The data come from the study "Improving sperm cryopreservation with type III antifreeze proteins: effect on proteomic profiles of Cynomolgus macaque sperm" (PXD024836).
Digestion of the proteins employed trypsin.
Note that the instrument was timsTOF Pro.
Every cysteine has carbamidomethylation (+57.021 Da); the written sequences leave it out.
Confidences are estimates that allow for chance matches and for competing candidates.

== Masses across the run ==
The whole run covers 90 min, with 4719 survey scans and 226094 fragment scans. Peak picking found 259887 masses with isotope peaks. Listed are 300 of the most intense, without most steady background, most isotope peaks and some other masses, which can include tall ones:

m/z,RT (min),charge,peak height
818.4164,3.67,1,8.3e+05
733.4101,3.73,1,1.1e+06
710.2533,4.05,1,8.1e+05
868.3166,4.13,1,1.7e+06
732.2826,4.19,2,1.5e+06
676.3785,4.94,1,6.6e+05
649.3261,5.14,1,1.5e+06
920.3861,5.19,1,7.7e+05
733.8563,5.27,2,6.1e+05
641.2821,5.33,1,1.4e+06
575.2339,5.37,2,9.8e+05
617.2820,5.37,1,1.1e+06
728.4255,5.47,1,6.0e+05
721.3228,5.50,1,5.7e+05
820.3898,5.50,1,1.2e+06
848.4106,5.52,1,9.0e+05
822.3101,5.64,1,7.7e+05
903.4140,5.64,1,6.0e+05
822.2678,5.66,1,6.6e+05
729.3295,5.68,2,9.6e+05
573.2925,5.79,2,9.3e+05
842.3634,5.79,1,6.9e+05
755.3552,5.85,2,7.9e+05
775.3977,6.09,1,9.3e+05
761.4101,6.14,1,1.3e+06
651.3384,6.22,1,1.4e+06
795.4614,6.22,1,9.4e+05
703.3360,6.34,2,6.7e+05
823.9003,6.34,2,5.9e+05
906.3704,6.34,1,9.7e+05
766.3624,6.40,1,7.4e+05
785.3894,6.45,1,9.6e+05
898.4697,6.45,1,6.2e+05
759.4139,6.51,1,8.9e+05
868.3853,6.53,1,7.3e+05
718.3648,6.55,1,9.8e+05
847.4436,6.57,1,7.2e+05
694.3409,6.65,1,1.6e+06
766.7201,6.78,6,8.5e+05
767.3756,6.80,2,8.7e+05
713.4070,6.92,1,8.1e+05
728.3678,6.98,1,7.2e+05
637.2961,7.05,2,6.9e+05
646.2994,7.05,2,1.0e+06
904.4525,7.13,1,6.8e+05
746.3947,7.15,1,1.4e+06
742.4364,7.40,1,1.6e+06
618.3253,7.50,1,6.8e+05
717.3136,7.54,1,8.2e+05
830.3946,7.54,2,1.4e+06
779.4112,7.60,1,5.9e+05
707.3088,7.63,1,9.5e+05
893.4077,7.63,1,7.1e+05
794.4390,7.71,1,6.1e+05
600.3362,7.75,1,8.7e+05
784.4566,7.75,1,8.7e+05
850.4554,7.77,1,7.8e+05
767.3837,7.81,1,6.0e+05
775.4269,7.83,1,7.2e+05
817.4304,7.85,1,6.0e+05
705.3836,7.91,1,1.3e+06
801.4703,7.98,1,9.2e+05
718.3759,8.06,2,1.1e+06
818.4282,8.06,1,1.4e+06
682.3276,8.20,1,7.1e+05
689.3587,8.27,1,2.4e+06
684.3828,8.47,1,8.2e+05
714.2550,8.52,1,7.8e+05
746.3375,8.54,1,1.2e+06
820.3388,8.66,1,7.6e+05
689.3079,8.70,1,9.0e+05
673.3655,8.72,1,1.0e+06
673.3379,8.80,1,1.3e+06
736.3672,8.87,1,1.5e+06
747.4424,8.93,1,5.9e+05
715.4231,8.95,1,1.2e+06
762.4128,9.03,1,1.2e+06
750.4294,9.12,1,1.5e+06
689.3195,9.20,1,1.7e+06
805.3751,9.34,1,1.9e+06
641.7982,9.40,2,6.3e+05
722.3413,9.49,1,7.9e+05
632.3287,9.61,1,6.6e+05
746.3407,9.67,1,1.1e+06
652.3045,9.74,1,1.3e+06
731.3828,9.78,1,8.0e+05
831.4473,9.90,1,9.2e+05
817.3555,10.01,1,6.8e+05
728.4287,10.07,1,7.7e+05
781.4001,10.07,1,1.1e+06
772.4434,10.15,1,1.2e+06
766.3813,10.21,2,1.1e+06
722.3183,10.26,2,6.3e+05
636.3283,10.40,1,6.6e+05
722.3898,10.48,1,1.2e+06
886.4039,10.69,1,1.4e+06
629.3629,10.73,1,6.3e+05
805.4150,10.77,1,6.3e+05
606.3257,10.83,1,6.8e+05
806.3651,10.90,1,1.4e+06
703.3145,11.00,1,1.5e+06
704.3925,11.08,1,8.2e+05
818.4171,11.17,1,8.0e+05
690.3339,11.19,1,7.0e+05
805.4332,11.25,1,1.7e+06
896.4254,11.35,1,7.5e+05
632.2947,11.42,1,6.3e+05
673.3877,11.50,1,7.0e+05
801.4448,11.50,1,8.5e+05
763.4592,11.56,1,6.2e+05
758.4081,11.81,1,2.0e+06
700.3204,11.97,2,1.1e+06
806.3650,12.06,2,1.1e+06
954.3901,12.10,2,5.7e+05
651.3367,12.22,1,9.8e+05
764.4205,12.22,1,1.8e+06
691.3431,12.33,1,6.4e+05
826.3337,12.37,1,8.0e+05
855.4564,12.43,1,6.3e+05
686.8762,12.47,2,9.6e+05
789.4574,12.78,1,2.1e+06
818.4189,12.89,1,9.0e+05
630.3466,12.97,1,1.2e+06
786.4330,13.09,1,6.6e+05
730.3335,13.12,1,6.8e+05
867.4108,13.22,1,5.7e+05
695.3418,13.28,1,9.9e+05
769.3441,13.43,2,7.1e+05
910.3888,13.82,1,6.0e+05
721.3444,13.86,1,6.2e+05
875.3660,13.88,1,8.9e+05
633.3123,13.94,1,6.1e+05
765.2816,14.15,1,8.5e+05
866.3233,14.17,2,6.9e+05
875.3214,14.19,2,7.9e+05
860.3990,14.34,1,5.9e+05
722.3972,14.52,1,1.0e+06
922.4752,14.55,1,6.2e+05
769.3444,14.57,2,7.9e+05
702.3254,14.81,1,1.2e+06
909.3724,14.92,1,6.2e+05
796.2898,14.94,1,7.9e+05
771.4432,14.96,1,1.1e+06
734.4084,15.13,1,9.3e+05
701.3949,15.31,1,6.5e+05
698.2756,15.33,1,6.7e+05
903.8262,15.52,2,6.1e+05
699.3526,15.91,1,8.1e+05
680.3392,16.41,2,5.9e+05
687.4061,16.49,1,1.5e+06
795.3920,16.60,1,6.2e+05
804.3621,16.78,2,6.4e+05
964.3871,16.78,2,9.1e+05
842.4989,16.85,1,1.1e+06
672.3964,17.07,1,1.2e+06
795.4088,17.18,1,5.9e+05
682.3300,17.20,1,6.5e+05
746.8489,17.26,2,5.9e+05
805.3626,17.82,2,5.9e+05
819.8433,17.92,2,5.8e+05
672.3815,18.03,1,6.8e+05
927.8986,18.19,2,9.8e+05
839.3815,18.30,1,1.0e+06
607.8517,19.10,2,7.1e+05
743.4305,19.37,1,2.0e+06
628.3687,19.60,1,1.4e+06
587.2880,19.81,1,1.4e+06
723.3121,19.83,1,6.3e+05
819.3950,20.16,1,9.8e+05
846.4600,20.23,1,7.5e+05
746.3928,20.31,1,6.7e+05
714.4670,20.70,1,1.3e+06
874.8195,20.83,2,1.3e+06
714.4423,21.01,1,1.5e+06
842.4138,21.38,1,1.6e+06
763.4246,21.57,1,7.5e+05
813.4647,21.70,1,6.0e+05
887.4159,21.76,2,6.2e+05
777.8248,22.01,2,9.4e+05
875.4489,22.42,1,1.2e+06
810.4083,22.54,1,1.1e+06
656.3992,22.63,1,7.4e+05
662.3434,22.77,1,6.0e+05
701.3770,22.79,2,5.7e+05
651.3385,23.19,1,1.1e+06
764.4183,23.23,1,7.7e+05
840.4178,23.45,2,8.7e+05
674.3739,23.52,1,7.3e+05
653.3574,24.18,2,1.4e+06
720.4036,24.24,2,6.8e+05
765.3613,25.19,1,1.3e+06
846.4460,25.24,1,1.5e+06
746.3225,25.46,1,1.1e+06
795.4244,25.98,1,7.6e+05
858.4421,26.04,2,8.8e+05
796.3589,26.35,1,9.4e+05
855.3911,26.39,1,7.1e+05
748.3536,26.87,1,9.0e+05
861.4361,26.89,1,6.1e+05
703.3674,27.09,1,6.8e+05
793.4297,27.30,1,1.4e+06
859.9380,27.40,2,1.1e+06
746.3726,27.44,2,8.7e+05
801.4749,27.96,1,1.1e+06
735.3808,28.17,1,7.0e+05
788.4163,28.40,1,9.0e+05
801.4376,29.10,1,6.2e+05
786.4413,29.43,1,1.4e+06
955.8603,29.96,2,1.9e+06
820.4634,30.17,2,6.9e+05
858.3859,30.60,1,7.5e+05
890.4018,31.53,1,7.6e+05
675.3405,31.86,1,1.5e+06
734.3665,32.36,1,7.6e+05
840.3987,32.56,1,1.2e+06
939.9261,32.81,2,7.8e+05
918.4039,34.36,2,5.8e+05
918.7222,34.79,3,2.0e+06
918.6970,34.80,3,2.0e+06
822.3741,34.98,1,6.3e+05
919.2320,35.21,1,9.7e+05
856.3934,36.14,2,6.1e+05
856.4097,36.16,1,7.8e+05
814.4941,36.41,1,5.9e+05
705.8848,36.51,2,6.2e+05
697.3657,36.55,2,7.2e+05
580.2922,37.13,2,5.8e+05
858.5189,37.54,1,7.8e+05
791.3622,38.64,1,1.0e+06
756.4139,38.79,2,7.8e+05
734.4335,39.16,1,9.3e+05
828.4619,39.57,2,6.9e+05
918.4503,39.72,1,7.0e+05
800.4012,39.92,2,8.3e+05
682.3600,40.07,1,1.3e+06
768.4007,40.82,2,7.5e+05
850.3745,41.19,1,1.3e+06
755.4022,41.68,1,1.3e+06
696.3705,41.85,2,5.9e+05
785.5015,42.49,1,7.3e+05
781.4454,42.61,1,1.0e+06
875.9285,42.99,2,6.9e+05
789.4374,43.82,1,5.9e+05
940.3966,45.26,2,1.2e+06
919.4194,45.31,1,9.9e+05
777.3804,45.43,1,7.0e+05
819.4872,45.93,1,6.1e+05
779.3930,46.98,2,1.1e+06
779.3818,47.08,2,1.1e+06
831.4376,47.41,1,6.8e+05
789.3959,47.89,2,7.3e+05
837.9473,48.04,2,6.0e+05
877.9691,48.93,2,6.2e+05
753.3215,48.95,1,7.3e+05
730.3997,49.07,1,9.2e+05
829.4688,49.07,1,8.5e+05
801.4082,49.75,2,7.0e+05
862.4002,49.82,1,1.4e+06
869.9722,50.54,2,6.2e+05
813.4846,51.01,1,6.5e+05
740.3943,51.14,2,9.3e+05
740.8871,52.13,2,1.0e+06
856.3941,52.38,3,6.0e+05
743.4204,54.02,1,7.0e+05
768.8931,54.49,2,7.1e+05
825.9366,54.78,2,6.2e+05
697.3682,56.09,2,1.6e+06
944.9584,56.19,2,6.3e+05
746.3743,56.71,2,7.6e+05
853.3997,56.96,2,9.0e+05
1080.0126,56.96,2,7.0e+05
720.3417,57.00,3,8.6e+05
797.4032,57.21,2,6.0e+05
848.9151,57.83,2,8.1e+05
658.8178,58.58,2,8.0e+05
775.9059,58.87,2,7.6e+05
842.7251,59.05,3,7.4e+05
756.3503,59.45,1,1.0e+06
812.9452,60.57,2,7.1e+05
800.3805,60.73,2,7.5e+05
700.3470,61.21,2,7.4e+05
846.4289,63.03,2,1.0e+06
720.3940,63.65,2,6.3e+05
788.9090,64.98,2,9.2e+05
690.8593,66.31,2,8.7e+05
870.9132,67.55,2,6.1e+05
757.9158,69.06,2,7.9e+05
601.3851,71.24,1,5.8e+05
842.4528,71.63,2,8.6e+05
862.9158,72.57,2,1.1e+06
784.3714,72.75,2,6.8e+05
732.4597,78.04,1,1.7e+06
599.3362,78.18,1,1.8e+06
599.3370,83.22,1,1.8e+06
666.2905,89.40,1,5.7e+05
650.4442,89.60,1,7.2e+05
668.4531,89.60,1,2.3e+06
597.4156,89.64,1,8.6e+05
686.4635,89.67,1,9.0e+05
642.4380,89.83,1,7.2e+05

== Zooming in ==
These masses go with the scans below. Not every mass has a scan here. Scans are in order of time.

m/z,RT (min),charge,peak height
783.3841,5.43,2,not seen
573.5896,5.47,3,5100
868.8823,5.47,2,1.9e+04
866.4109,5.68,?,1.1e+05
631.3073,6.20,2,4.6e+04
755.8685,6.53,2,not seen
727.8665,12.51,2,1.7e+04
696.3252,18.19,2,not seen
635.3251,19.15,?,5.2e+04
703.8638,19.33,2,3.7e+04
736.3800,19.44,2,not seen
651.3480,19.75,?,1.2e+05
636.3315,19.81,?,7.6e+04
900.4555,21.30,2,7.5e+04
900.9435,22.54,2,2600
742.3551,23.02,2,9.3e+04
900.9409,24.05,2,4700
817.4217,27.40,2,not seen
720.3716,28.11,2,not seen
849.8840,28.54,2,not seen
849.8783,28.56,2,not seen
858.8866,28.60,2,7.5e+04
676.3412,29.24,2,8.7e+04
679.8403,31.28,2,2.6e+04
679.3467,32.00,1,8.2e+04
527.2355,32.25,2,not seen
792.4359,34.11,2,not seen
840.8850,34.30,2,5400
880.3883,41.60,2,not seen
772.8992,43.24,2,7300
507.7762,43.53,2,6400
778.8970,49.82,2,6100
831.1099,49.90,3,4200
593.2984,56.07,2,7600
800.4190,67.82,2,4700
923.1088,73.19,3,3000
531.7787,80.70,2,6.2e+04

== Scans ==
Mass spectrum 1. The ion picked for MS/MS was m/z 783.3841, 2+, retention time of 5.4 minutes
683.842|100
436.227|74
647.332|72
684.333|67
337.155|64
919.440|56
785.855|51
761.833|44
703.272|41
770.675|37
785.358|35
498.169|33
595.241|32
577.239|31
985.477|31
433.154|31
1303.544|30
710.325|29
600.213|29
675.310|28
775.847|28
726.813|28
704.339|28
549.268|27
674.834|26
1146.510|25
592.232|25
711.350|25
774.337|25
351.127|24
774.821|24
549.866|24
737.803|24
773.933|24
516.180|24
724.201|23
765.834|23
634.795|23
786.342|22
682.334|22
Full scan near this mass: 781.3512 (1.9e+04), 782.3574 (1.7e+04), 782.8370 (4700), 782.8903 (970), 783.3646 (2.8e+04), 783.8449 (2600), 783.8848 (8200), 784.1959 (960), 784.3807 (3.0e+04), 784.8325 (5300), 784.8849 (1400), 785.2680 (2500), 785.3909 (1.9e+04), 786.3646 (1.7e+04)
Proposed peptides:
- AQHVFQHAVSQEGK (tentative, 50%)
- none of these (tentative, 50%)
What each peak is:
| m/z | ion |
|---|---|
| 683.842 | y12 2+ |
| 436.227 | b4 |
| 647.332 | y6 |
| 919.440 | b8 |
| 674.834 | y12-H2O 2+ |
| 711.350 | b6 |

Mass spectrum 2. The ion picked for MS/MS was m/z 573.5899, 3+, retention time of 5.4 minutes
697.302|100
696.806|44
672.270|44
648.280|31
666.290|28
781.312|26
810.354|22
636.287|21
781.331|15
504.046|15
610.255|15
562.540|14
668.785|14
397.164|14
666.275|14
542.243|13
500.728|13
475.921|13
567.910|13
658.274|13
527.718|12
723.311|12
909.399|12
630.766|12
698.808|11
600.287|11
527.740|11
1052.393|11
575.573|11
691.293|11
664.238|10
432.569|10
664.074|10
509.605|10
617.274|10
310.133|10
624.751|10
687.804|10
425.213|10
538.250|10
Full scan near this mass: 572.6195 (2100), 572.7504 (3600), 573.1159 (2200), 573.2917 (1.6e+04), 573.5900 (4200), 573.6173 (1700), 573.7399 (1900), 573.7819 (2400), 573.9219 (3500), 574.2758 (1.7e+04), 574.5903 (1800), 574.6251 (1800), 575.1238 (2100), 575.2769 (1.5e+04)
Proposed peptides:
- (pyro)-ESKPPDSSKDECMVK (speculative, 35%)
- none of these (fair, 65%)
What each peak is:
| m/z | ion |
|---|---|
| 696.806 | y12 2+ |
| 648.280 | y11 2+ |
| 666.290 | y5 |
| 810.354 | b8 |
| 636.287 | b6 |
| 781.331 | y6 |
| 397.164 | b8-NH3 2+ |
| 542.243 | y9 2+ |
| 567.910 | parent-NH3 3+ |
| 909.399 | y7 |
| 310.133 | b3-NH3 |
| 687.804 | y12-H2O 2+ |

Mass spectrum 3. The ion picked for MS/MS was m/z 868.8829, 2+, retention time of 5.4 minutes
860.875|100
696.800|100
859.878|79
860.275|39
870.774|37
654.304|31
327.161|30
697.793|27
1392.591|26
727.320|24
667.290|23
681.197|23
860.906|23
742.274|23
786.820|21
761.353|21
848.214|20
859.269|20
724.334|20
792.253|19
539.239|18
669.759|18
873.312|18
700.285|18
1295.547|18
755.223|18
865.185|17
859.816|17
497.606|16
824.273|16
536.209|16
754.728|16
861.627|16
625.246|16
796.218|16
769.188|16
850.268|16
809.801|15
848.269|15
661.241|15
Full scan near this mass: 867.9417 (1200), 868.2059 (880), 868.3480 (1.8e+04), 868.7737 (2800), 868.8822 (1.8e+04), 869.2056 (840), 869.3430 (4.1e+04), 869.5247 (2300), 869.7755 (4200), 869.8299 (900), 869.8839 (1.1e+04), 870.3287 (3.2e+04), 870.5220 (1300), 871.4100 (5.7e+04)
Proposed peptides:
- ESKPPDSSKDECMVK (tentative, 60%)
- none of these (tentative, 40%)
What each peak is:
| m/z | ion |
|---|---|
| 696.800 | y12 2+ |
| 859.878 | parent-H2O 2+ |
| 654.304 | b6 |
| 327.161 | b3-H2O |
| 1392.591 | y12 |
| 1295.547 | y11 |

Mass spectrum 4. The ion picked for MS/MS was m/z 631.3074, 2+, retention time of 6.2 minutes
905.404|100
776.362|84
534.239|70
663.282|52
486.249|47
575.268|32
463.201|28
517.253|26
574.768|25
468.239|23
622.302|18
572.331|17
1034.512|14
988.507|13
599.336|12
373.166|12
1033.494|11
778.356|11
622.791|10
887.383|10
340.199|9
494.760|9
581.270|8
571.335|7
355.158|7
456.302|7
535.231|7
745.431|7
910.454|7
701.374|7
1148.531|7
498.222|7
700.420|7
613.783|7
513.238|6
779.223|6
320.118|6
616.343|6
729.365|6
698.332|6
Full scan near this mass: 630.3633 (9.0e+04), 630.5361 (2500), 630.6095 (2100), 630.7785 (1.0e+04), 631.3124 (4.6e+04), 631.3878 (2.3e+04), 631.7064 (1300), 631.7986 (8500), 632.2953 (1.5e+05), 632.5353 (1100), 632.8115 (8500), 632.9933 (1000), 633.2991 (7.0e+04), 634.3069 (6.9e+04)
Proposed peptides:
- LDKELEAQCR (firm, 99%)
What each peak is:
| m/z | ion |
|---|---|
| 905.404 | y7 |
| 776.362 | y6 |
| 534.239 | y4 |
| 663.282 | y5 |
| 486.249 | b4 |
| 575.268 | y9 2+ iso1 |
| 463.201 | y3 |
| 517.253 | y8 2+ |
| 574.768 | y9 2+ |
| 468.239 | b4-H2O |
| 622.302 | parent-H2O 2+ |
| 599.336 | b5 |
| 373.166 | DKE internal |
| 1033.494 | y8 |
| 622.791 | parent-NH3 2+ |
| 887.383 | y7-H2O |
| 571.335 | a5 |
| 355.158 | DKE-H2O internal |
| 910.454 | b8-NH3 |
| 1148.531 | y9 |

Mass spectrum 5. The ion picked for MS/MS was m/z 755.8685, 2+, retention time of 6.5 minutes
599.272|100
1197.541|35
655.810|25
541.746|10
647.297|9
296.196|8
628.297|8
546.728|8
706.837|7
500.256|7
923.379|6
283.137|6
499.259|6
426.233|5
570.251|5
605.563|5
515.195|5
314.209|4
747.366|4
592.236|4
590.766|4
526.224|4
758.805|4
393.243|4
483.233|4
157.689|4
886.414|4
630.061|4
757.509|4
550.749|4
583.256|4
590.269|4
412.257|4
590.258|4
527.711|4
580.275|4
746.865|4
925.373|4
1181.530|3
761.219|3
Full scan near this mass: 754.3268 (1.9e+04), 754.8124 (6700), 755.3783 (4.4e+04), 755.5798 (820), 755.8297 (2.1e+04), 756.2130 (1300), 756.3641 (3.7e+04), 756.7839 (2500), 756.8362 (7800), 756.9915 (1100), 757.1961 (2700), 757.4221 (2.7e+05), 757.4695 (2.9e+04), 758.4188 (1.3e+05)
Proposed peptides:
- VTIPSQEQEHSQK (fair, 80%)
- none of these (speculative, 20%)
What each peak is:
| m/z | ion |
|---|---|
| 599.272 | y10 2+ |
| 1197.541 | y10 |
| 655.810 | y11 2+ |
| 541.746 | y9-H2O 2+ |
| 647.297 | y11-NH3 2+ |
| 296.196 | b3-H2O |
| 628.297 | y5 |
| 499.259 | y4 |
| 426.233 | IPSQ internal |
| 570.251 | PSQEQ internal |
| 314.209 | b3 |
| 747.366 | parent-NH3 2+ |
| 590.766 | y10-NH3 2+ |
| 393.243 | b4-H2O |
| 550.749 | y9 2+ |
| 590.269 | y10-H2O 2+ |
| 746.865 | parent-H2O 2+ |

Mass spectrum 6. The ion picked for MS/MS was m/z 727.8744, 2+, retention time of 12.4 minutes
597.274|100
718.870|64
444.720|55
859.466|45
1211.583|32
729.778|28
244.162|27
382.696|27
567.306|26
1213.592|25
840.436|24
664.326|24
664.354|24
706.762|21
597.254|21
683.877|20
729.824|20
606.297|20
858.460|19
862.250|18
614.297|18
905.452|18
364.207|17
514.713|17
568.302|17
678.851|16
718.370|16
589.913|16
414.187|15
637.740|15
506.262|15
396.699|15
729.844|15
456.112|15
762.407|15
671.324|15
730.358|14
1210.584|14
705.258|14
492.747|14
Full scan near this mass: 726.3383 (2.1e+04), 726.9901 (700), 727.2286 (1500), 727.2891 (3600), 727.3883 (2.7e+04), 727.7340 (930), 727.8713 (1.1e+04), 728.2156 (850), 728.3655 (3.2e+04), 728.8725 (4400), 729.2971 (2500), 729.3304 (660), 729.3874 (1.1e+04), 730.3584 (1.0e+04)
Proposed peptides: unassigned

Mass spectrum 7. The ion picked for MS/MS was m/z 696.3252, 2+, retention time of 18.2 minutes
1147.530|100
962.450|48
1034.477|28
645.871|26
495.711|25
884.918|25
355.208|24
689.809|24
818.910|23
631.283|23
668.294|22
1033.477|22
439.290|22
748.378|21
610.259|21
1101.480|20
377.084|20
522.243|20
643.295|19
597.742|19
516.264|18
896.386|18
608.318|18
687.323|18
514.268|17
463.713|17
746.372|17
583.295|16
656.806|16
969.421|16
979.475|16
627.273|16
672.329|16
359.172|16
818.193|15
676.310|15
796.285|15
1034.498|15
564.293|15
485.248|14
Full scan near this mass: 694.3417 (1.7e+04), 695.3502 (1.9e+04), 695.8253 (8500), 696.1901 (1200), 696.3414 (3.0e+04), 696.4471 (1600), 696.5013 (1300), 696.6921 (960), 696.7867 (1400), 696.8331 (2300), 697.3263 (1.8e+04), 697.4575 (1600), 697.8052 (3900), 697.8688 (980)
Proposed peptides:
- IMNATDYVEHAK (fair, 80%)
- none of these (speculative, 20%)
What each peak is:
| m/z | ion |
|---|---|
| 1147.530 | y10 |
| 962.450 | y8 |
| 1034.477 | y9 iso1 |
| 355.208 | y3 |
| 631.283 | y11-NH3 2+ |
| 1033.477 | y9 |
| 687.323 | parent-H2O 2+ |
| 746.372 | y6 |
| 359.172 | b3 |

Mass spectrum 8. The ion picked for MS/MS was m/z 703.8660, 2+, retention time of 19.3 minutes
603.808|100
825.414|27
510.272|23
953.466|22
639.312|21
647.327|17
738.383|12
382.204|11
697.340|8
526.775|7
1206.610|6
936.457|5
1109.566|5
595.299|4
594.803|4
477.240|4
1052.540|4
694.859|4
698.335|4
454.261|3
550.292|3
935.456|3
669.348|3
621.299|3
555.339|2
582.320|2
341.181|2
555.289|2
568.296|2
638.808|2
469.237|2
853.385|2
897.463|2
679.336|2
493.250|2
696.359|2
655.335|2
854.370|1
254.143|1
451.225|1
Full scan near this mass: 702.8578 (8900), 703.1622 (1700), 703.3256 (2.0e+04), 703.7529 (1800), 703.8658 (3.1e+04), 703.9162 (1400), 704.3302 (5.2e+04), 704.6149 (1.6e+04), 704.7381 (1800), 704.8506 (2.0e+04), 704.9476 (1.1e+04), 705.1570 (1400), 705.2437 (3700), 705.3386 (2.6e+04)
Proposed peptides:
- ISPGVQSVEPTHR (firm, 99%)
What each peak is:
| m/z | ion |
|---|---|
| 603.808 | y11 2+ |
| 825.414 | y7 |
| 510.272 | y4 |
| 953.466 | y8 |
| 639.312 | y5 |
| 647.327 | y12 2+ |
| 738.383 | y6 |
| 382.204 | PGVQ internal |
| 526.775 | y9 2+ |
| 1206.610 | y11 |
| 936.457 | y8-NH3 |
| 1109.566 | y10 |
| 595.299 | y11-NH3 2+ |
| 594.803 | y11-H2O 2+ |
| 477.240 | y8 2+ |
| 1052.540 | y9 |
| 694.859 | parent-H2O 2+ |
| 454.261 | b5 |
| 935.456 | y8-H2O |
| 669.348 | b7 |
| 621.299 | y5-H2O |
| 582.320 | b6 |
| 341.181 | SPGV internal |
| 555.289 | y10 2+ |
| 638.808 | y12-NH3 2+ |
| 469.237 | PGVQS internal |
| 897.463 | b9 |
| 493.250 | y4-NH3 |

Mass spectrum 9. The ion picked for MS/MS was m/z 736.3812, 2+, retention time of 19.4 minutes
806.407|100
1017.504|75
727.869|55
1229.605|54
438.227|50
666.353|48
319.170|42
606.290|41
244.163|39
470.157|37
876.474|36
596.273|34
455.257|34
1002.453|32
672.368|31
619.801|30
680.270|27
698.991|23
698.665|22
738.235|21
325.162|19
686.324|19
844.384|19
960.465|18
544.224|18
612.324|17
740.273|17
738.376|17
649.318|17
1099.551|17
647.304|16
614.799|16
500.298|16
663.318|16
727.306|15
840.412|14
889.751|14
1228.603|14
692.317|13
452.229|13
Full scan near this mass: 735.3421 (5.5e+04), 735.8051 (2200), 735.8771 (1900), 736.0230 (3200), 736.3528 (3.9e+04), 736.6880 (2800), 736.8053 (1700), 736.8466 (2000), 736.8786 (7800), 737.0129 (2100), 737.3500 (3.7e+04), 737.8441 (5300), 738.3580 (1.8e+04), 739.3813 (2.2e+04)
Proposed peptides:
- EFYRPIPNPNPK (good, 90%)
What each peak is:
| m/z | ion |
|---|---|
| 806.407 | b6 |
| 1017.504 | b8 |
| 727.869 | parent-NH3 2+ |
| 438.227 | y4-NH3 |
| 666.353 | y6 |
| 606.290 | b10-NH3 2+ |
| 244.163 | y2 |
| 876.474 | y8 |
| 596.273 | b4 |
| 455.257 | y4 |
| 325.162 | y6-NH3 2+ |
| 649.318 | y6-NH3 |
| 614.799 | b10 2+ |
| 663.318 | b11 2+ |
| 1228.603 | b10 |
| 452.229 | b7 2+ |

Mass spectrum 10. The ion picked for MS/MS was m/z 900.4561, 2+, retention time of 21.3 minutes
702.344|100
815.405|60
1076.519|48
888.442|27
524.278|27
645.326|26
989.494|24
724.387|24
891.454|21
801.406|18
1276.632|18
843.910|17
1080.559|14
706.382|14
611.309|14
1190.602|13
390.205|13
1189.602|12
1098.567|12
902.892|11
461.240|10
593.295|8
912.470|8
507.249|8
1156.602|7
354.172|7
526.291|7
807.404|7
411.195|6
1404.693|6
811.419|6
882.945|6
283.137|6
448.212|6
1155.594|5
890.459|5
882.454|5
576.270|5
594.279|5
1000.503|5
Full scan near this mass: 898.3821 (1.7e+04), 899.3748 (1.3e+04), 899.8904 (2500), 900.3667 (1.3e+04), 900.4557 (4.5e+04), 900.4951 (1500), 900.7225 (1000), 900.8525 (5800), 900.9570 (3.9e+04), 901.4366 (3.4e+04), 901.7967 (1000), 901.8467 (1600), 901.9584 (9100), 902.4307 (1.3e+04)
Proposed peptides:
- IGPQQSISTSVGPSASQR (firm, 99%)
What each peak is:
| m/z | ion |
|---|---|
| 702.344 | y7 |
| 815.405 | y16 2+ |
| 1076.519 | y11 |
| 888.442 | y9 |
| 524.278 | b5 |
| 645.326 | y6 |
| 989.494 | y10 |
| 724.387 | b7 |
| 891.454 | parent-H2O 2+ |
| 801.406 | y8 |
| 1276.632 | y13 |
| 843.910 | y17 2+ |
| 1080.559 | b11-H2O |
| 706.382 | b7-H2O |
| 611.309 | b6 |
| 1190.602 | y12 iso1 |
| 390.205 | y3 |
| 1189.602 | y12 |
| 1098.567 | b11 |
| 461.240 | y4 |
| 593.295 | b6-H2O |
| 912.470 | b9 |
| 507.249 | b5-NH3 |
| 1156.602 | b12 iso1 |
| 354.172 | PQQ internal |
| 411.195 | GPQQ internal |
| 1404.693 | y14 |
| 811.419 | b8 |
| 283.137 | GPQ internal |
| 1155.594 | b12 |
| 594.279 | b6-NH3 |

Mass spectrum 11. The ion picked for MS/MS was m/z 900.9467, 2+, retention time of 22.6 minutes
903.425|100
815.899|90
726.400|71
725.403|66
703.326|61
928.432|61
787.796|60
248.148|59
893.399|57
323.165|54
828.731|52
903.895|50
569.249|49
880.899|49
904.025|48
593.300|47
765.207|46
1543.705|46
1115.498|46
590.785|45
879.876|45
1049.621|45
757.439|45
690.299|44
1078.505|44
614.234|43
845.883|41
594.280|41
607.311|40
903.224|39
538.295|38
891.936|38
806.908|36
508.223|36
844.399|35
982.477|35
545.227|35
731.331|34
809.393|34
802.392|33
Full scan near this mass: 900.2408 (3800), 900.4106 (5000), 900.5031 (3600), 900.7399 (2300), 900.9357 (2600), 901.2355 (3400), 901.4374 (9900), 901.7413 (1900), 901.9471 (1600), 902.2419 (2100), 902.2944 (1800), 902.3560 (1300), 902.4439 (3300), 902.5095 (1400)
Relative to scan 10, the neutral mass is about 0.98 Da heavier. Moved by the same mass, divided by the ion's charge: scan 10's y7 to 703.326, y8 to 802.392, y16 2+ to 815.899.
Proposed peptides:
- IGPQQSISTSVGPSASQ(deam)R (tentative, 50%)
- none of these (tentative, 50%)
What each peak is:
| m/z | ion |
|---|---|
| 815.899 | y16 2+ |
| 703.326 | y7 |
| 593.300 | b6-H2O |
| 594.280 | b6-NH3 |
| 891.936 | parent-H2O 2+ |
| 806.908 | y16-H2O 2+ |
| 982.477 | b10-NH3 |
| 802.392 | y8 |

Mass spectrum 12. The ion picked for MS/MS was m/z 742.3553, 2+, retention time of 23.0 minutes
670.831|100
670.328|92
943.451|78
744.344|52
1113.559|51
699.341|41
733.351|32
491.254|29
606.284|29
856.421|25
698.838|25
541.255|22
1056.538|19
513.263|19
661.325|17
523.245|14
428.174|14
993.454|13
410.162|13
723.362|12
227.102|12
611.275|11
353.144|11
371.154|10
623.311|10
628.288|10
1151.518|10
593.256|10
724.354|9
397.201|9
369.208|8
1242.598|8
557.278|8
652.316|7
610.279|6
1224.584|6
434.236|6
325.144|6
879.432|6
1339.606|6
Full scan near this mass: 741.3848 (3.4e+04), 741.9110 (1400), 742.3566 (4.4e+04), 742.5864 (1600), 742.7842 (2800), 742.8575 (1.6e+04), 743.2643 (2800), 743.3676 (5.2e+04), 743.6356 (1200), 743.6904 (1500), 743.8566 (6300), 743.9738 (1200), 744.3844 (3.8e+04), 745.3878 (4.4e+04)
Proposed peptides:
- SGPEGLSIHDGTWK (firm, 99%)
What each peak is:
| m/z | ion |
|---|---|
| 670.831 | y12 2+ iso1 |
| 670.328 | y12 2+ |
| 943.451 | y8 |
| 1113.559 | y10 |
| 699.341 | y13 2+ iso1 |
| 733.351 | parent-H2O 2+ |
| 491.254 | y4 |
| 606.284 | y5 |
| 856.421 | y7 |
| 698.838 | y13 2+ |
| 541.255 | b6 |
| 1056.538 | y9 |
| 513.263 | a6 |
| 661.325 | y12-H2O 2+ |
| 523.245 | b6-H2O |
| 428.174 | b5 |
| 993.454 | b10 |
| 410.162 | b5-H2O |
| 723.362 | b8-H2O |
| 227.102 | PE internal |
| 353.144 | b4-H2O |
| 371.154 | b4 |
| 628.288 | b7 |
| 1151.518 | b12 |
| 397.201 | PEGL internal |
| 1242.598 | y11 |
| 557.278 | y10 2+ |
| 610.279 | b7-H2O |
| 1224.584 | y11-H2O |
| 434.236 | y3 |

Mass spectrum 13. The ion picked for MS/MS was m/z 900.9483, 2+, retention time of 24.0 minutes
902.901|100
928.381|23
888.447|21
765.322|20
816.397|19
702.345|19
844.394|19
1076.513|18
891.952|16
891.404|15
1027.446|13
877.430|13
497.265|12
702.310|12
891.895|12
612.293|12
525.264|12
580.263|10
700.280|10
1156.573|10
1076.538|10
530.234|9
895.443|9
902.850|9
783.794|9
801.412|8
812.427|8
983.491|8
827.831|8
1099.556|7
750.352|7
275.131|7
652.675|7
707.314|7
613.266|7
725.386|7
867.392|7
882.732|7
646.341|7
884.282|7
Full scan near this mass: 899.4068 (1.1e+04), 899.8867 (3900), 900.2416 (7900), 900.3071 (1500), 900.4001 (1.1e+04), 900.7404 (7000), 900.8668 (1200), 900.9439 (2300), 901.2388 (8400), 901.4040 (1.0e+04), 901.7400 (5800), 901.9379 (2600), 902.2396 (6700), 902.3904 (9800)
Proposed peptides:
- IGPQQ(deam)SISTSVGPSASQR (tentative, 45%)
- IGPQ(deam)QSISTSVGPSASQR (tentative, 40%)
- none of these (speculative, 15%)
These differ only in where the modification sits.
What each peak is (first sequence):
| m/z | ion |
|---|---|
| 888.447 | y9 |
| 702.345 | y7 |
| 844.394 | y17 2+ |
| 891.952 | parent-H2O 2+ |
| 497.265 | a5 |
| 612.293 | b6 |
| 525.264 | b5 |
| 1156.573 | b12 |
| 1076.538 | y11 |
| 895.443 | b9-H2O |
| 801.412 | y8 |
| 812.427 | b8 |
| 1099.556 | b11 |
| 725.386 | b7 |

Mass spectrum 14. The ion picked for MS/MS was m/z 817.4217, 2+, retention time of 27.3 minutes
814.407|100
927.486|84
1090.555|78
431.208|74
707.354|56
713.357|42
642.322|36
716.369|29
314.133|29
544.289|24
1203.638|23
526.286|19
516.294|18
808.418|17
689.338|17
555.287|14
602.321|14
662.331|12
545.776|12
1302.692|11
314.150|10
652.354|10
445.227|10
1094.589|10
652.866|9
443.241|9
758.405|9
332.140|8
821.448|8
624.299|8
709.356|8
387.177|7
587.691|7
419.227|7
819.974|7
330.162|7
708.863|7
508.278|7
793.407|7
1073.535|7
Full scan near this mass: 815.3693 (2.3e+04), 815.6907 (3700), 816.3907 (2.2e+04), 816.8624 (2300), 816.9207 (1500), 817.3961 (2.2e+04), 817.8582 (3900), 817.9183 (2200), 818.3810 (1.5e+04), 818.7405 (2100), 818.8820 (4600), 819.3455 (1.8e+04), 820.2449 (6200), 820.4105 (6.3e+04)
Proposed peptides:
- TTEVLYITASHSVGR (firm, 99%)
What each peak is:
| m/z | ion |
|---|---|
| 814.407 | y8 |
| 927.486 | y9 |
| 1090.555 | y10 |
| 431.208 | b4 |
| 707.354 | b6 |
| 713.357 | y7 |
| 642.322 | y6 |
| 716.369 | y13 2+ |
| 314.133 | b3-H2O |
| 544.289 | b5 |
| 1203.638 | y11 |
| 526.286 | b5-H2O |
| 516.294 | a5 |
| 808.418 | parent-H2O 2+ |
| 689.338 | b6-H2O |
| 555.287 | y5 |
| 602.321 | y11 2+ |
| 545.776 | y10 2+ |
| 1302.692 | y12 |
| 443.241 | TEVL internal |
| 332.140 | b3 |
| 330.162 | TEV internal |
| 1073.535 | y10-NH3 |

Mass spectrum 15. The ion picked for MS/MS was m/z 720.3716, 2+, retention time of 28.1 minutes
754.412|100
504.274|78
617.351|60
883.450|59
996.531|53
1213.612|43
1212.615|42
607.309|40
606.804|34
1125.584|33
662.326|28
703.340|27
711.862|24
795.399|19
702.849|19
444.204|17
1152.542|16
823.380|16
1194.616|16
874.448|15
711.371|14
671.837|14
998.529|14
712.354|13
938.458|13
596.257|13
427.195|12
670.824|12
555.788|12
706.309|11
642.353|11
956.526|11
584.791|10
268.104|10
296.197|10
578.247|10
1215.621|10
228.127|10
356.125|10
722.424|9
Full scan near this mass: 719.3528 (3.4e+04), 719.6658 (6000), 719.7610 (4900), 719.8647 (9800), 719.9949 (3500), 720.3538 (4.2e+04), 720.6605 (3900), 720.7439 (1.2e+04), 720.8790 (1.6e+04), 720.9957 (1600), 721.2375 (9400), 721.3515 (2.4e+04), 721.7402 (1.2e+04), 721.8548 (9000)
Proposed peptides:
- VQSELEHLSELR (firm, 99%)
What each peak is:
| m/z | ion |
|---|---|
| 754.412 | y6 |
| 504.274 | y4 |
| 617.351 | y5 |
| 883.450 | y7 |
| 996.531 | y8 |
| 1213.612 | y10 iso1 |
| 1212.615 | y10 |
| 607.309 | y10 2+ iso1 |
| 606.804 | y10 2+ |
| 1125.584 | y9 |
| 662.326 | y11-NH3 2+ |
| 711.862 | parent-NH3 2+ |
| 444.204 | b4 |
| 1152.542 | b10 |
| 823.380 | b7 |
| 1194.616 | y10-H2O |
| 711.371 | parent-H2O 2+ |
| 670.824 | y11 2+ |
| 228.127 | b2 |

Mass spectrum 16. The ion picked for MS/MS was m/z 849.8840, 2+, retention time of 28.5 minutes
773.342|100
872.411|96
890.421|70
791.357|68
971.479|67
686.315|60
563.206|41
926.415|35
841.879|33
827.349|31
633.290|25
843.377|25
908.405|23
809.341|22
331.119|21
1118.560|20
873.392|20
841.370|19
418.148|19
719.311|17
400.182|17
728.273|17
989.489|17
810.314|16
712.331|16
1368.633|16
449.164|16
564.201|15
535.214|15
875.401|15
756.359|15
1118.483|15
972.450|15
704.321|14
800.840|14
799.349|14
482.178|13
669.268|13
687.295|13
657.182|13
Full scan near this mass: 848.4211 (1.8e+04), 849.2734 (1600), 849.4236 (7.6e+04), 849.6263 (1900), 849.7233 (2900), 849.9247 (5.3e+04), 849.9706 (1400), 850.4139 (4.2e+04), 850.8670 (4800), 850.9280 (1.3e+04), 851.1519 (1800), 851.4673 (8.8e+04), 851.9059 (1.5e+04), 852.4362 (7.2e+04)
Proposed peptides:
- SQDSYFVVS(-h2o)ATNENR (fair, 75%)
- SQDSYFVVSAT(-h2o)NENR (speculative, 5%)
- SQDSYFVVSATNE(-h2o)NR (speculative, 5%)
- none of these (speculative, 15%)
These differ only in where the modification sits.
What each peak is (first sequence):
| m/z | ion |
|---|---|
| 773.342 | y7 |
| 872.411 | y8 |
| 971.479 | y9 |
| 686.315 | y6-H2O |
| 563.206 | b5-H2O |
| 926.415 | b8 |
| 841.879 | parent-NH3 2+ iso1 |
| 827.349 | b7 |
| 633.290 | y5 |
| 908.405 | b8-H2O |
| 809.341 | b7-H2O |
| 331.119 | b3 |
| 1118.560 | y10 |
| 841.370 | parent-NH3 2+ |
| 418.148 | b4 |
| 400.182 | y3-H2O |
| 728.273 | b6 |
| 810.314 | b7-NH3 |
| 1368.633 | y12 |
| 704.321 | y6 |
| 799.349 | a7 |
| 687.295 | y6-NH3 |

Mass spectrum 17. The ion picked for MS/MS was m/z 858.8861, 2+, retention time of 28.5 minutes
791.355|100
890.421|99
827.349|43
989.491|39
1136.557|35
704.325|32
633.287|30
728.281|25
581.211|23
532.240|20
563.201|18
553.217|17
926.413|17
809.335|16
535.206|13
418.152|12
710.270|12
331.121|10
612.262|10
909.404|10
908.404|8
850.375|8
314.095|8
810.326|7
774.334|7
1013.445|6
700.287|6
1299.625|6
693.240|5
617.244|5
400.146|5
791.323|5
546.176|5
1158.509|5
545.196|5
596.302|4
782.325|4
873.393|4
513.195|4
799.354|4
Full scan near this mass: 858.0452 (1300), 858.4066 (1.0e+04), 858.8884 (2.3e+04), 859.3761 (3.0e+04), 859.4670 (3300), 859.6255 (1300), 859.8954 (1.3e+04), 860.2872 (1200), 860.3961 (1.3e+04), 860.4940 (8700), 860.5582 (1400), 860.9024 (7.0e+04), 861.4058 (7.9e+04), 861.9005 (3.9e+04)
Proposed peptides:
- SQDSYFVVSATNENR (firm, 99%)
What each peak is:
| m/z | ion |
|---|---|
| 791.355 | y7 |
| 890.421 | y8 |
| 827.349 | b7 |
| 989.491 | y9 |
| 1136.557 | y10 |
| 704.325 | y6 |
| 633.287 | y5 |
| 728.281 | b6 |
| 581.211 | b5 |
| 532.240 | y4 |
| 563.201 | b5-H2O |
| 553.217 | a5 |
| 926.413 | b8 |
| 809.335 | b7-H2O |
| 418.152 | b4 |
| 710.270 | b6-H2O |
| 331.121 | b3 |
| 908.404 | b8-H2O |
| 850.375 | parent-NH3 2+ |
| 314.095 | b3-NH3 |
| 810.326 | b7-NH3 |
| 774.334 | y7-NH3 |
| 1013.445 | b9 |
| 700.287 | a6 |
| 1299.625 | y11 |
| 400.146 | b4-H2O |
| 873.393 | y8-NH3 |
| 513.195 | DSYF internal |
| 799.354 | a7 |

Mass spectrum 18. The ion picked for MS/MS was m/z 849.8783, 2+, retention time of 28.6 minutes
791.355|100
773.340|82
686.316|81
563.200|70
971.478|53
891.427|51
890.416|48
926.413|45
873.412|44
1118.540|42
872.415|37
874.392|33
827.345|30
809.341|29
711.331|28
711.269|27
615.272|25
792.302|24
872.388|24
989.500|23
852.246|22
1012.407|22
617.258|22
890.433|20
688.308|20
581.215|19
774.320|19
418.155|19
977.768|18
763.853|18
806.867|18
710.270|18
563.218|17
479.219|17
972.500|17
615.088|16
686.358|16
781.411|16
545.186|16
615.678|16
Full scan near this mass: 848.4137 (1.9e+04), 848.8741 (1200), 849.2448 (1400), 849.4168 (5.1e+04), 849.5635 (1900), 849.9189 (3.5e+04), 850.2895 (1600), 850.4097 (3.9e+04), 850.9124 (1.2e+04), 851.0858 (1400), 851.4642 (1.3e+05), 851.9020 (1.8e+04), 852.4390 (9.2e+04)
Proposed peptides: unknown

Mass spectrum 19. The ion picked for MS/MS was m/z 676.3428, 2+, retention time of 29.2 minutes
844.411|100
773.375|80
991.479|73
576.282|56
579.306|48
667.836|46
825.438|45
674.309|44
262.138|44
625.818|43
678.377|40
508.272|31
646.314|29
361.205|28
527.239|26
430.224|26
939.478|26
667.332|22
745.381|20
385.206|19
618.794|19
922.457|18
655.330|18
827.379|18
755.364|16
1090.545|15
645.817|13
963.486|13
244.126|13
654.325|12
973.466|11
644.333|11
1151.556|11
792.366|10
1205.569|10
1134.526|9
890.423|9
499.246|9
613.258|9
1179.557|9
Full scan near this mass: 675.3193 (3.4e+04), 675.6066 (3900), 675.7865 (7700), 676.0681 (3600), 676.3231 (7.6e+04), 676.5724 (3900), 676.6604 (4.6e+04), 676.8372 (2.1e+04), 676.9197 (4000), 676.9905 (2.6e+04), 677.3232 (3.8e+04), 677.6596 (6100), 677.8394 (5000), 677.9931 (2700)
Proposed peptides: unassigned

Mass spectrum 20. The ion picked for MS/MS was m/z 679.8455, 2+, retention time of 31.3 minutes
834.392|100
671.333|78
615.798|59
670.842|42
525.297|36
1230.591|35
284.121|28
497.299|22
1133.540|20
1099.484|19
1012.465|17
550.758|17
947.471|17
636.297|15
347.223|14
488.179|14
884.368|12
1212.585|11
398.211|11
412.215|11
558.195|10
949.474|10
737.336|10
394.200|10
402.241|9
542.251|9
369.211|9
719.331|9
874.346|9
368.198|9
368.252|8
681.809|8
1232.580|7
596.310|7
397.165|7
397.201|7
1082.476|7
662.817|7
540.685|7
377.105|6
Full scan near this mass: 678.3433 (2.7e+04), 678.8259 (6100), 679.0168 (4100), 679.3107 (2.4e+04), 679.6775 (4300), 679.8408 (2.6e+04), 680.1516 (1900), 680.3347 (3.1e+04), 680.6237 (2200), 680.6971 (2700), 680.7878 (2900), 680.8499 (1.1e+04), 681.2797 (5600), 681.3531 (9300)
Proposed peptides:
- KPGELPTCESLK (firm, 99%)
What each peak is:
| m/z | ion |
|---|---|
| 834.392 | y7 |
| 671.333 | parent-NH3 2+ |
| 615.798 | y11 2+ |
| 670.842 | parent-H2O 2+ |
| 525.297 | b5 |
| 1230.591 | y11 |
| 284.121 | PGE internal |
| 497.299 | a5 |
| 1133.540 | y10 |
| 1099.484 | b10 |
| 1012.465 | b9 |
| 947.471 | y8 |
| 636.297 | y5 |
| 347.223 | y3 |
| 488.179 | PTCE internal |
| 1212.585 | b11 |
| 412.215 | b4 |
| 737.336 | y6 |
| 394.200 | b4-H2O |
| 719.331 | y6-H2O |
| 397.201 | PGEL internal |
| 1082.476 | b10-NH3 |
| 377.105 | CES internal |

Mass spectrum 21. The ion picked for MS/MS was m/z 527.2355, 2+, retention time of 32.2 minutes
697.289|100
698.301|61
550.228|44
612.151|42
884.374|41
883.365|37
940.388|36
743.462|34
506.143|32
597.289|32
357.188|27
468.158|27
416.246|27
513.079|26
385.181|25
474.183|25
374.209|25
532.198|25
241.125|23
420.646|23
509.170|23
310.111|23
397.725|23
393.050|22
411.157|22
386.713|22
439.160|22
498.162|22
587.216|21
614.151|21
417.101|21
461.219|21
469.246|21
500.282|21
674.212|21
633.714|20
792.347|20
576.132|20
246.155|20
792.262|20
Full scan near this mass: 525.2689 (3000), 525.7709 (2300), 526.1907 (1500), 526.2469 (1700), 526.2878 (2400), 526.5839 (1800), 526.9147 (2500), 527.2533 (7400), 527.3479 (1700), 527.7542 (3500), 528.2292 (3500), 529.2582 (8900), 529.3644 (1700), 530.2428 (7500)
Proposed peptides: unidentified

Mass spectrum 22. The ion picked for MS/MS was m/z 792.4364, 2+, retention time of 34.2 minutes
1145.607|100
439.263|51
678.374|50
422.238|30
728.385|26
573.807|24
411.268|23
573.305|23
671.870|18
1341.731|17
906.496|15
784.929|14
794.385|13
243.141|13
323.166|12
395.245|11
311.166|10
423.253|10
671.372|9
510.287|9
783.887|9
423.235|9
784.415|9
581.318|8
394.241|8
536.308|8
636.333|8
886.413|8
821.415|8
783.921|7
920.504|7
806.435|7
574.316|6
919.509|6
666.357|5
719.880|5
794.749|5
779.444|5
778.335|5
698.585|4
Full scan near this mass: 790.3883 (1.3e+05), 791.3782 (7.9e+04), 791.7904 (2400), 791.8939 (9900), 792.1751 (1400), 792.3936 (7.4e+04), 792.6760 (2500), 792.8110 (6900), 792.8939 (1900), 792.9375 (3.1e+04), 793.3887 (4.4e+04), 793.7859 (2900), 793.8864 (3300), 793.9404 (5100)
Proposed peptides:
- KNPVPELQPASYLK (firm, 99%)
What each peak is:
| m/z | ion |
|---|---|
| 1145.607 | y10 |
| 439.263 | b4 |
| 678.374 | y6 |
| 422.238 | b4-NH3 |
| 728.385 | y13 2+ |
| 573.807 | y10 2+ iso1 |
| 411.268 | a4 |
| 573.305 | y10 2+ |
| 1341.731 | y12 |
| 906.496 | b8 |
| 243.141 | b2 |
| 323.166 | b3-NH3 |
| 311.166 | NPV internal |
| 423.253 | y3 |
| 671.372 | y12 2+ |
| 510.287 | y4 |
| 581.318 | y5 |
| 536.308 | b5 |
| 783.921 | parent-NH3 2+ |
| 806.435 | y7 |
| 919.509 | y8 |
| 719.880 | y13-NH3 2+ |

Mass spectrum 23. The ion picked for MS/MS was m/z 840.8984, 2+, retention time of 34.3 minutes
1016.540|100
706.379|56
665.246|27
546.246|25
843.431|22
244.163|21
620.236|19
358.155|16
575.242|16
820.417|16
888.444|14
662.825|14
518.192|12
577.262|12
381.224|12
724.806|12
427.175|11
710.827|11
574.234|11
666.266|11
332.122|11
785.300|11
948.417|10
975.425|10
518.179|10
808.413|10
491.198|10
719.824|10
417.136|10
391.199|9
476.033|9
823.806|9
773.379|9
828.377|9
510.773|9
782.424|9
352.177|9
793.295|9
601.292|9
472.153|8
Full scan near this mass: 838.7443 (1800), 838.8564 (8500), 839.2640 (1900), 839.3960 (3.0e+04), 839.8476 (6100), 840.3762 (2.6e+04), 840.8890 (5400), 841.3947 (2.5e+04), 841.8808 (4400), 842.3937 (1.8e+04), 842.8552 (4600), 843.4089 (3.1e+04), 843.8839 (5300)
Proposed peptides:
- LEDCFPVNPDLHPK (firm, 99%)
What each peak is:
| m/z | ion |
|---|---|
| 1016.540 | y9 |
| 706.379 | y6 |
| 665.246 | b5 |
| 244.163 | y2 |
| 358.155 | b3 |
| 820.417 | y7 |
| 518.192 | b4 |
| 381.224 | y3 |
| 710.827 | y12-H2O 2+ |
| 975.425 | b8 |
| 719.824 | y12 2+ |

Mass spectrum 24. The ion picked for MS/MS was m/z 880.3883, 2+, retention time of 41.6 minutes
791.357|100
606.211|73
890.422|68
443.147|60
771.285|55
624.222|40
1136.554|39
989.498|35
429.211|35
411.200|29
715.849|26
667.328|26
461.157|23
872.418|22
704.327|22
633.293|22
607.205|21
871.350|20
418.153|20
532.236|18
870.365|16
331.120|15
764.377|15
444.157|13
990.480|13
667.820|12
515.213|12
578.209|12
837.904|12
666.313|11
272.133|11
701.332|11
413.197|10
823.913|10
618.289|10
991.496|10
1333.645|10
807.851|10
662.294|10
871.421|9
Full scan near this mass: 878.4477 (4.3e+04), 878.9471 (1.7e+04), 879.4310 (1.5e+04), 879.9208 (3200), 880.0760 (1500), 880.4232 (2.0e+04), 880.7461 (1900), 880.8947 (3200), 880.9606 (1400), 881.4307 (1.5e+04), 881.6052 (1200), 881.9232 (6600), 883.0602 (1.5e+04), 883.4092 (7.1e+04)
Relative to scan 17, this peptide measures about 43.00 Da heavier. Recurring here: that scan's y4, y5, y6, y7, y8, y9 and y10. Moved by the same mass: scan 17's b4 to 461.157, b5 to 624.222, b6 to 771.285, b7 to 870.365.
Proposed peptides:
- (carb)-SQDSYFVVSATNENR (good, 90%)
What each peak is:
| m/z | ion |
|---|---|
| 791.357 | y7 |
| 606.211 | b5-H2O |
| 890.422 | y8 |
| 443.147 | b4-H2O |
| 771.285 | b6 |
| 624.222 | b5 |
| 1136.554 | y10 |
| 989.498 | y9 |
| 461.157 | b4 |
| 872.418 | y8-H2O |
| 704.327 | y6 |
| 633.293 | y5 |
| 607.205 | b5-NH3 |
| 532.236 | y4 |
| 870.365 | b7 |
| 331.120 | QDS internal |
| 515.213 | y4-NH3 |
| 272.133 | y2-NH3 |

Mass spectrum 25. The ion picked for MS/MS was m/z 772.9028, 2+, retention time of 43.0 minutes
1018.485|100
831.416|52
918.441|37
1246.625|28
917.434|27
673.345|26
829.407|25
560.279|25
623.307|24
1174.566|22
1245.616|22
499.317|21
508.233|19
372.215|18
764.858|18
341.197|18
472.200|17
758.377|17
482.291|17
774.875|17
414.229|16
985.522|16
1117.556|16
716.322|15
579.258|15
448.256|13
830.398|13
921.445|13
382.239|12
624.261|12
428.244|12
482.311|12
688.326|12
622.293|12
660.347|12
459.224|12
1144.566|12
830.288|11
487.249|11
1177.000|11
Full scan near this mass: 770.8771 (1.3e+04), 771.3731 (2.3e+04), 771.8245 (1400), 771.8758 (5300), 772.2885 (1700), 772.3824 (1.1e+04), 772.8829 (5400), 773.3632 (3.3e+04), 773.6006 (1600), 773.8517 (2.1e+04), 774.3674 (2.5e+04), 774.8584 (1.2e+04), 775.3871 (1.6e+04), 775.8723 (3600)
Proposed peptides:
- ISVAGVTSGNVGYLAH (good, 90%)
What each peak is:
| m/z | ion |
|---|---|
| 1018.485 | y10 |
| 1246.625 | y13 iso1 |
| 917.434 | y9 |
| 560.279 | y5 |
| 623.307 | y13 2+ |
| 1174.566 | y12 |
| 1245.616 | y13 |
| 985.522 | b11 |
| 1117.556 | y11 |
| 830.398 | y8 |
| 428.244 | b5 |
| 459.224 | y9 2+ |

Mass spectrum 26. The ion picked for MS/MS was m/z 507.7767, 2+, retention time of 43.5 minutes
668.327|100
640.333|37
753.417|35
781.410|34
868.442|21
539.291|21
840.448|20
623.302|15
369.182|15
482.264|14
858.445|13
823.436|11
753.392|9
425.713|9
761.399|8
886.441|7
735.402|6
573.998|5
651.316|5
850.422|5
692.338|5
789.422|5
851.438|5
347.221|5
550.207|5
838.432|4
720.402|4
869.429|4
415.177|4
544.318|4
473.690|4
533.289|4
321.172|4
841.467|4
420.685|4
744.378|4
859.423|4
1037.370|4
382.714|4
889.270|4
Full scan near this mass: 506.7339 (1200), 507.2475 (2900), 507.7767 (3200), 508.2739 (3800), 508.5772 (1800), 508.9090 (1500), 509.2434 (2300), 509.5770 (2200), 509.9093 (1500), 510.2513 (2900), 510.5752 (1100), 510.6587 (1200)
Proposed peptides:
- RPDLGELSK (firm, 99%)
What each peak is:
| m/z | ion |
|---|---|
| 668.327 | b6 |
| 640.333 | a6 |
| 753.417 | a7 |
| 781.410 | b7 |
| 868.442 | b8 |
| 539.291 | b5 |
| 840.448 | y8-H2O |
| 369.182 | b3 |
| 482.264 | b4 |
| 858.445 | y8 |
| 425.713 | b8-H2O 2+ |
| 761.399 | y7 |
| 850.422 | b8-H2O |
| 347.221 | y3 |
| 415.177 | DLGE internal |
| 533.289 | y5 |
| 744.378 | y7-NH3 |

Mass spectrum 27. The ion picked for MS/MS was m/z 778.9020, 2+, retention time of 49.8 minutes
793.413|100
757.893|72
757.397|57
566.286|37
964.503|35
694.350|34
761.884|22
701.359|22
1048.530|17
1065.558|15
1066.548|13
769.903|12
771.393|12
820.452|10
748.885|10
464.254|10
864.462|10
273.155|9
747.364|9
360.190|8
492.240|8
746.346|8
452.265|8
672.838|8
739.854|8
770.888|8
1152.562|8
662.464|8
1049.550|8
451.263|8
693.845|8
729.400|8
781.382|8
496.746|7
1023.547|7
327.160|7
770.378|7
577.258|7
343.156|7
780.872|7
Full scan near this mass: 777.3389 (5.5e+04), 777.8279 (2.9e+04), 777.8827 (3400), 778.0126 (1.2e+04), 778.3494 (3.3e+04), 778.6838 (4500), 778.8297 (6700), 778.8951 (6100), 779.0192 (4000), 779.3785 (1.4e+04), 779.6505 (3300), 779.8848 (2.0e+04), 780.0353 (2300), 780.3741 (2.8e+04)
Proposed peptides:
- LGSSFTK(carb)VQDYLR (good, 90%)
What each peak is:
| m/z | ion |
|---|---|
| 793.413 | y6 |
| 566.286 | y4 |
| 964.503 | y7 |
| 694.350 | y5 |
| 1048.530 | y8-NH3 |
| 1065.558 | y8 |
| 769.903 | parent-H2O 2+ |
| 273.155 | TK(carb) internal |
| 747.364 | b7-NH3 |
| 492.240 | b5 |
| 451.263 | y3 |
| 693.845 | y11 2+ |
| 327.160 | b4-H2O |
| 770.378 | parent-NH3 2+ |
| 343.156 | VQD internal |

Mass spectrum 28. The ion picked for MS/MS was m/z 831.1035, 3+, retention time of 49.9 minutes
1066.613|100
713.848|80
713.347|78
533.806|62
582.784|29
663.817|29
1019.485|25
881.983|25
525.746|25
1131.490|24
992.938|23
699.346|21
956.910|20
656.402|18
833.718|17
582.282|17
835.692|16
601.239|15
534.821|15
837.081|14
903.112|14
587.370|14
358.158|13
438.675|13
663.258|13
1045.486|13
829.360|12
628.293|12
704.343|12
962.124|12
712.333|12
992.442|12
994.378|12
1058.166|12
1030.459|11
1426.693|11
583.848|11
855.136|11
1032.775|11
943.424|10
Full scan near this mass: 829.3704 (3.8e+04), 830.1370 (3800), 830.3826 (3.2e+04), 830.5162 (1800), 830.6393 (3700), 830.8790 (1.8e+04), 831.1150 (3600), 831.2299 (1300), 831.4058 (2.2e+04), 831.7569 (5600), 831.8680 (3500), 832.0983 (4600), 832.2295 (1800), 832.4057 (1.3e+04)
Proposed peptides:
- VAEEGDKPSHLYVPVDVAVTLPR (good, 90%)
What each peak is:
| m/z | ion |
|---|---|
| 1066.613 | y10 |
| 713.848 | b13 2+ iso1 |
| 713.347 | b13 2+ |
| 533.806 | y10 2+ |
| 663.817 | b12 2+ |
| 881.983 | y16 2+ |
| 525.746 | b10 2+ |
| 656.402 | y6 |
| 582.282 | b11 2+ |
| 601.239 | b6 |
| 704.343 | b13-H2O 2+ |

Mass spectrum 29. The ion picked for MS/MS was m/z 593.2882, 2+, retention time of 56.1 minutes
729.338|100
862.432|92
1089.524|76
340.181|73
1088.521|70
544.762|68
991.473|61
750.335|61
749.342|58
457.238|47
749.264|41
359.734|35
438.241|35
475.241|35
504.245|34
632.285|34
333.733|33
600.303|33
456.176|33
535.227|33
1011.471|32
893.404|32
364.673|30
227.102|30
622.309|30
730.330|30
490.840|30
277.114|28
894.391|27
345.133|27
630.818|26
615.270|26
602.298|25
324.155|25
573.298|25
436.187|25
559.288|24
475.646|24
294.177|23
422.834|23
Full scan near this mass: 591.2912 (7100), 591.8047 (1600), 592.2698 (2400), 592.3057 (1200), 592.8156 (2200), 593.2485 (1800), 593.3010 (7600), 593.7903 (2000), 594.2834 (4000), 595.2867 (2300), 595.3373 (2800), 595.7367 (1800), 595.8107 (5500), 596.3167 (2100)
Proposed peptides:
- PPELYEYFK (firm, 99%)
What each peak is:
| m/z | ion |
|---|---|
| 729.338 | b6 |
| 862.432 | y6 |
| 1089.524 | y8 iso1 |
| 340.181 | PEL internal |
| 1088.521 | y8 |
| 544.762 | y8 2+ |
| 991.473 | y7 |
| 749.342 | y5 |
| 457.238 | y3 |
| 632.285 | PELYE internal |
| 600.303 | b5 |
| 324.155 | b3 |
| 294.177 | y2 |

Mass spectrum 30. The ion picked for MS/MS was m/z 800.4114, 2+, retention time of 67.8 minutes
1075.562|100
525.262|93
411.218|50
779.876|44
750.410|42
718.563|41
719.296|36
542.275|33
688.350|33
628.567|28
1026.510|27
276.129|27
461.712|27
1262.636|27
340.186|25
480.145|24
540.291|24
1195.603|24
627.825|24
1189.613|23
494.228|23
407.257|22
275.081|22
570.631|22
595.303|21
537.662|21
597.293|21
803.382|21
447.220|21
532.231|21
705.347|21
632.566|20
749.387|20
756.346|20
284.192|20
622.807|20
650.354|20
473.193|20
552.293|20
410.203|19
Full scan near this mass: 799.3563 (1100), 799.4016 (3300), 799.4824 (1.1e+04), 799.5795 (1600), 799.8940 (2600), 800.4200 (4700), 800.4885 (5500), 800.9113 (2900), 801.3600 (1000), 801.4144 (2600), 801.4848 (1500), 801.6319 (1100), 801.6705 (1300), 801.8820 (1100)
Proposed peptides:
- PLEANPEVTNQFLK (fair, 70%)
- none of these (speculative, 30%)
What each peak is:
| m/z | ion |
|---|---|
| 1075.562 | y9 |
| 525.262 | b5 |
| 411.218 | b4 |
| 750.410 | y6 |
| 340.186 | b3 |
| 1189.613 | y10 |
| 407.257 | y3 |
| 595.303 | y10 2+ |

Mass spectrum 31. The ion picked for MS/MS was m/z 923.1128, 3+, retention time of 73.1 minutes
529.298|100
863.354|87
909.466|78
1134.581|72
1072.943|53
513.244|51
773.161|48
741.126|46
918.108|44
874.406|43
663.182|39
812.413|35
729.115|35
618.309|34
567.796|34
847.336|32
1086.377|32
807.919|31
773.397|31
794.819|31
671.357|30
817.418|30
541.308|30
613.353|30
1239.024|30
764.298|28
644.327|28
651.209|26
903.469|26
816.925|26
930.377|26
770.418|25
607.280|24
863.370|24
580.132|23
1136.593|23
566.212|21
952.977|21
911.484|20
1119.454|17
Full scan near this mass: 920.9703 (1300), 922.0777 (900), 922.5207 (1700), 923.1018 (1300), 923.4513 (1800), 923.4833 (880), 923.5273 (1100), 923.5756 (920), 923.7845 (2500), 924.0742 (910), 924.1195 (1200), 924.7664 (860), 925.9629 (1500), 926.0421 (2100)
Proposed peptides:
- DFCNNLVTTAPLWTPQPPADPGSLR (good, 90%)
What each peak is:
| m/z | ion |
|---|---|
| 529.298 | y5 |
| 909.466 | y9 |
| 1134.581 | y11 |
| 513.244 | WTPQ internal |
| 812.413 | y8 |
| 618.309 | y12 2+ |
| 567.796 | y11 2+ |
| 807.919 | y15-NH3 2+ |
| 764.298 | b6 |
| 644.327 | y6 |
| 651.209 | b5 |
| 863.370 | b7 |
| 952.977 | y18 2+ |
| 1119.454 | b10-NH3 |

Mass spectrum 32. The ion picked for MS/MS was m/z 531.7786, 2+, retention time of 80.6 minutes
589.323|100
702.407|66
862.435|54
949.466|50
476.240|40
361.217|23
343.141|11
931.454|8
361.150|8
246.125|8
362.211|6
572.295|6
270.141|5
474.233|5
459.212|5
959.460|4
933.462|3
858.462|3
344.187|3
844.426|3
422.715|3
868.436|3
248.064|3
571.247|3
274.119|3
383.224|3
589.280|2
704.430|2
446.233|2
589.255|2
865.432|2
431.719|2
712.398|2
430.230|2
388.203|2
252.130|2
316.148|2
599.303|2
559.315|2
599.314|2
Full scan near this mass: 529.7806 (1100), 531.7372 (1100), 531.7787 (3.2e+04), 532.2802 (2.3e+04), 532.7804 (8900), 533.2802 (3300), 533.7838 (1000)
Proposed peptides:
- LSCLLDSVR (firm, 99%)
What each peak is:
| m/z | ion |
|---|---|
| 589.323 | y5 |
| 702.407 | y6 |
| 862.435 | y7 |
| 949.466 | y8 |
| 476.240 | y4 |
| 361.217 | y3 |
| 343.141 | b3-H2O |
| 931.454 | y8-H2O |
| 361.150 | b3 |
| 246.125 | CL-CO internal |
| 572.295 | y5-NH3 |
| 474.233 | b4 |
| 459.212 | y4-NH3 |
| 344.187 | y3-NH3 |
| 844.426 | y7-H2O |
| 422.715 | y7-H2O 2+ |
| 274.119 | CL internal |
| 431.719 | y7 2+ |
| 316.148 | LDS internal |

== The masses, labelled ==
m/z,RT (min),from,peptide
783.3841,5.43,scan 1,AQHVFQHAVSQEGK (only a guess)
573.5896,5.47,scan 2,(pyro)-ESKPPDSSKDECMVK (only a guess)
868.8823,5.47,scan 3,ESKPPDSSKDECMVK (uncertain)
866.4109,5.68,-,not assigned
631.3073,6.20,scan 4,LDKELEAQCR
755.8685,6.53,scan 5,VTIPSQEQEHSQK (uncertain)
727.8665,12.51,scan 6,not assigned
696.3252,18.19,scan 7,IMNATDYVEHAK (uncertain)
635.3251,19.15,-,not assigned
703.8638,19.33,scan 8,ISPGVQSVEPTHR
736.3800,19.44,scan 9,EFYRPIPNPNPK
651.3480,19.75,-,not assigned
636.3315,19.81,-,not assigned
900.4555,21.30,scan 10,IGPQQSISTSVGPSASQR
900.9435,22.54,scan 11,IGPQQSISTSVGPSASQ(deam)R (uncertain)
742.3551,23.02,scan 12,SGPEGLSIHDGTWK
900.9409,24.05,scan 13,IGPQQ(deam)SISTSVGPSASQR (site uncertain)
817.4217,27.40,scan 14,TTEVLYITASHSVGR
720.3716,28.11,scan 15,VQSELEHLSELR
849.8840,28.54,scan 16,SQDSYFVVS(-h2o)ATNENR (site uncertain)
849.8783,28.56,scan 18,not assigned
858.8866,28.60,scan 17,SQDSYFVVSATNENR
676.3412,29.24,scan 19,not assigned
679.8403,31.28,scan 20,KPGELPTCESLK
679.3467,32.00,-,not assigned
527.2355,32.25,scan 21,not assigned
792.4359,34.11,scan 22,KNPVPELQPASYLK
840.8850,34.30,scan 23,LEDCFPVNPDLHPK
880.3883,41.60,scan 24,(carb)-SQDSYFVVSATNENR
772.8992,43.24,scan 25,ISVAGVTSGNVGYLAH
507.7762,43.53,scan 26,RPDLGELSK
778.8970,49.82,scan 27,LGSSFTK(carb)VQDYLR
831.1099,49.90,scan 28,VAEEGDKPSHLYVPVDVAVTLPR
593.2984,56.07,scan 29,PPELYEYFK
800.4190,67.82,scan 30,PLEANPEVTNQFLK (uncertain)
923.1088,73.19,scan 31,DFCNNLVTTAPLWTPQPPADPGSLR
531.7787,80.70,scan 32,LSCLLDSVR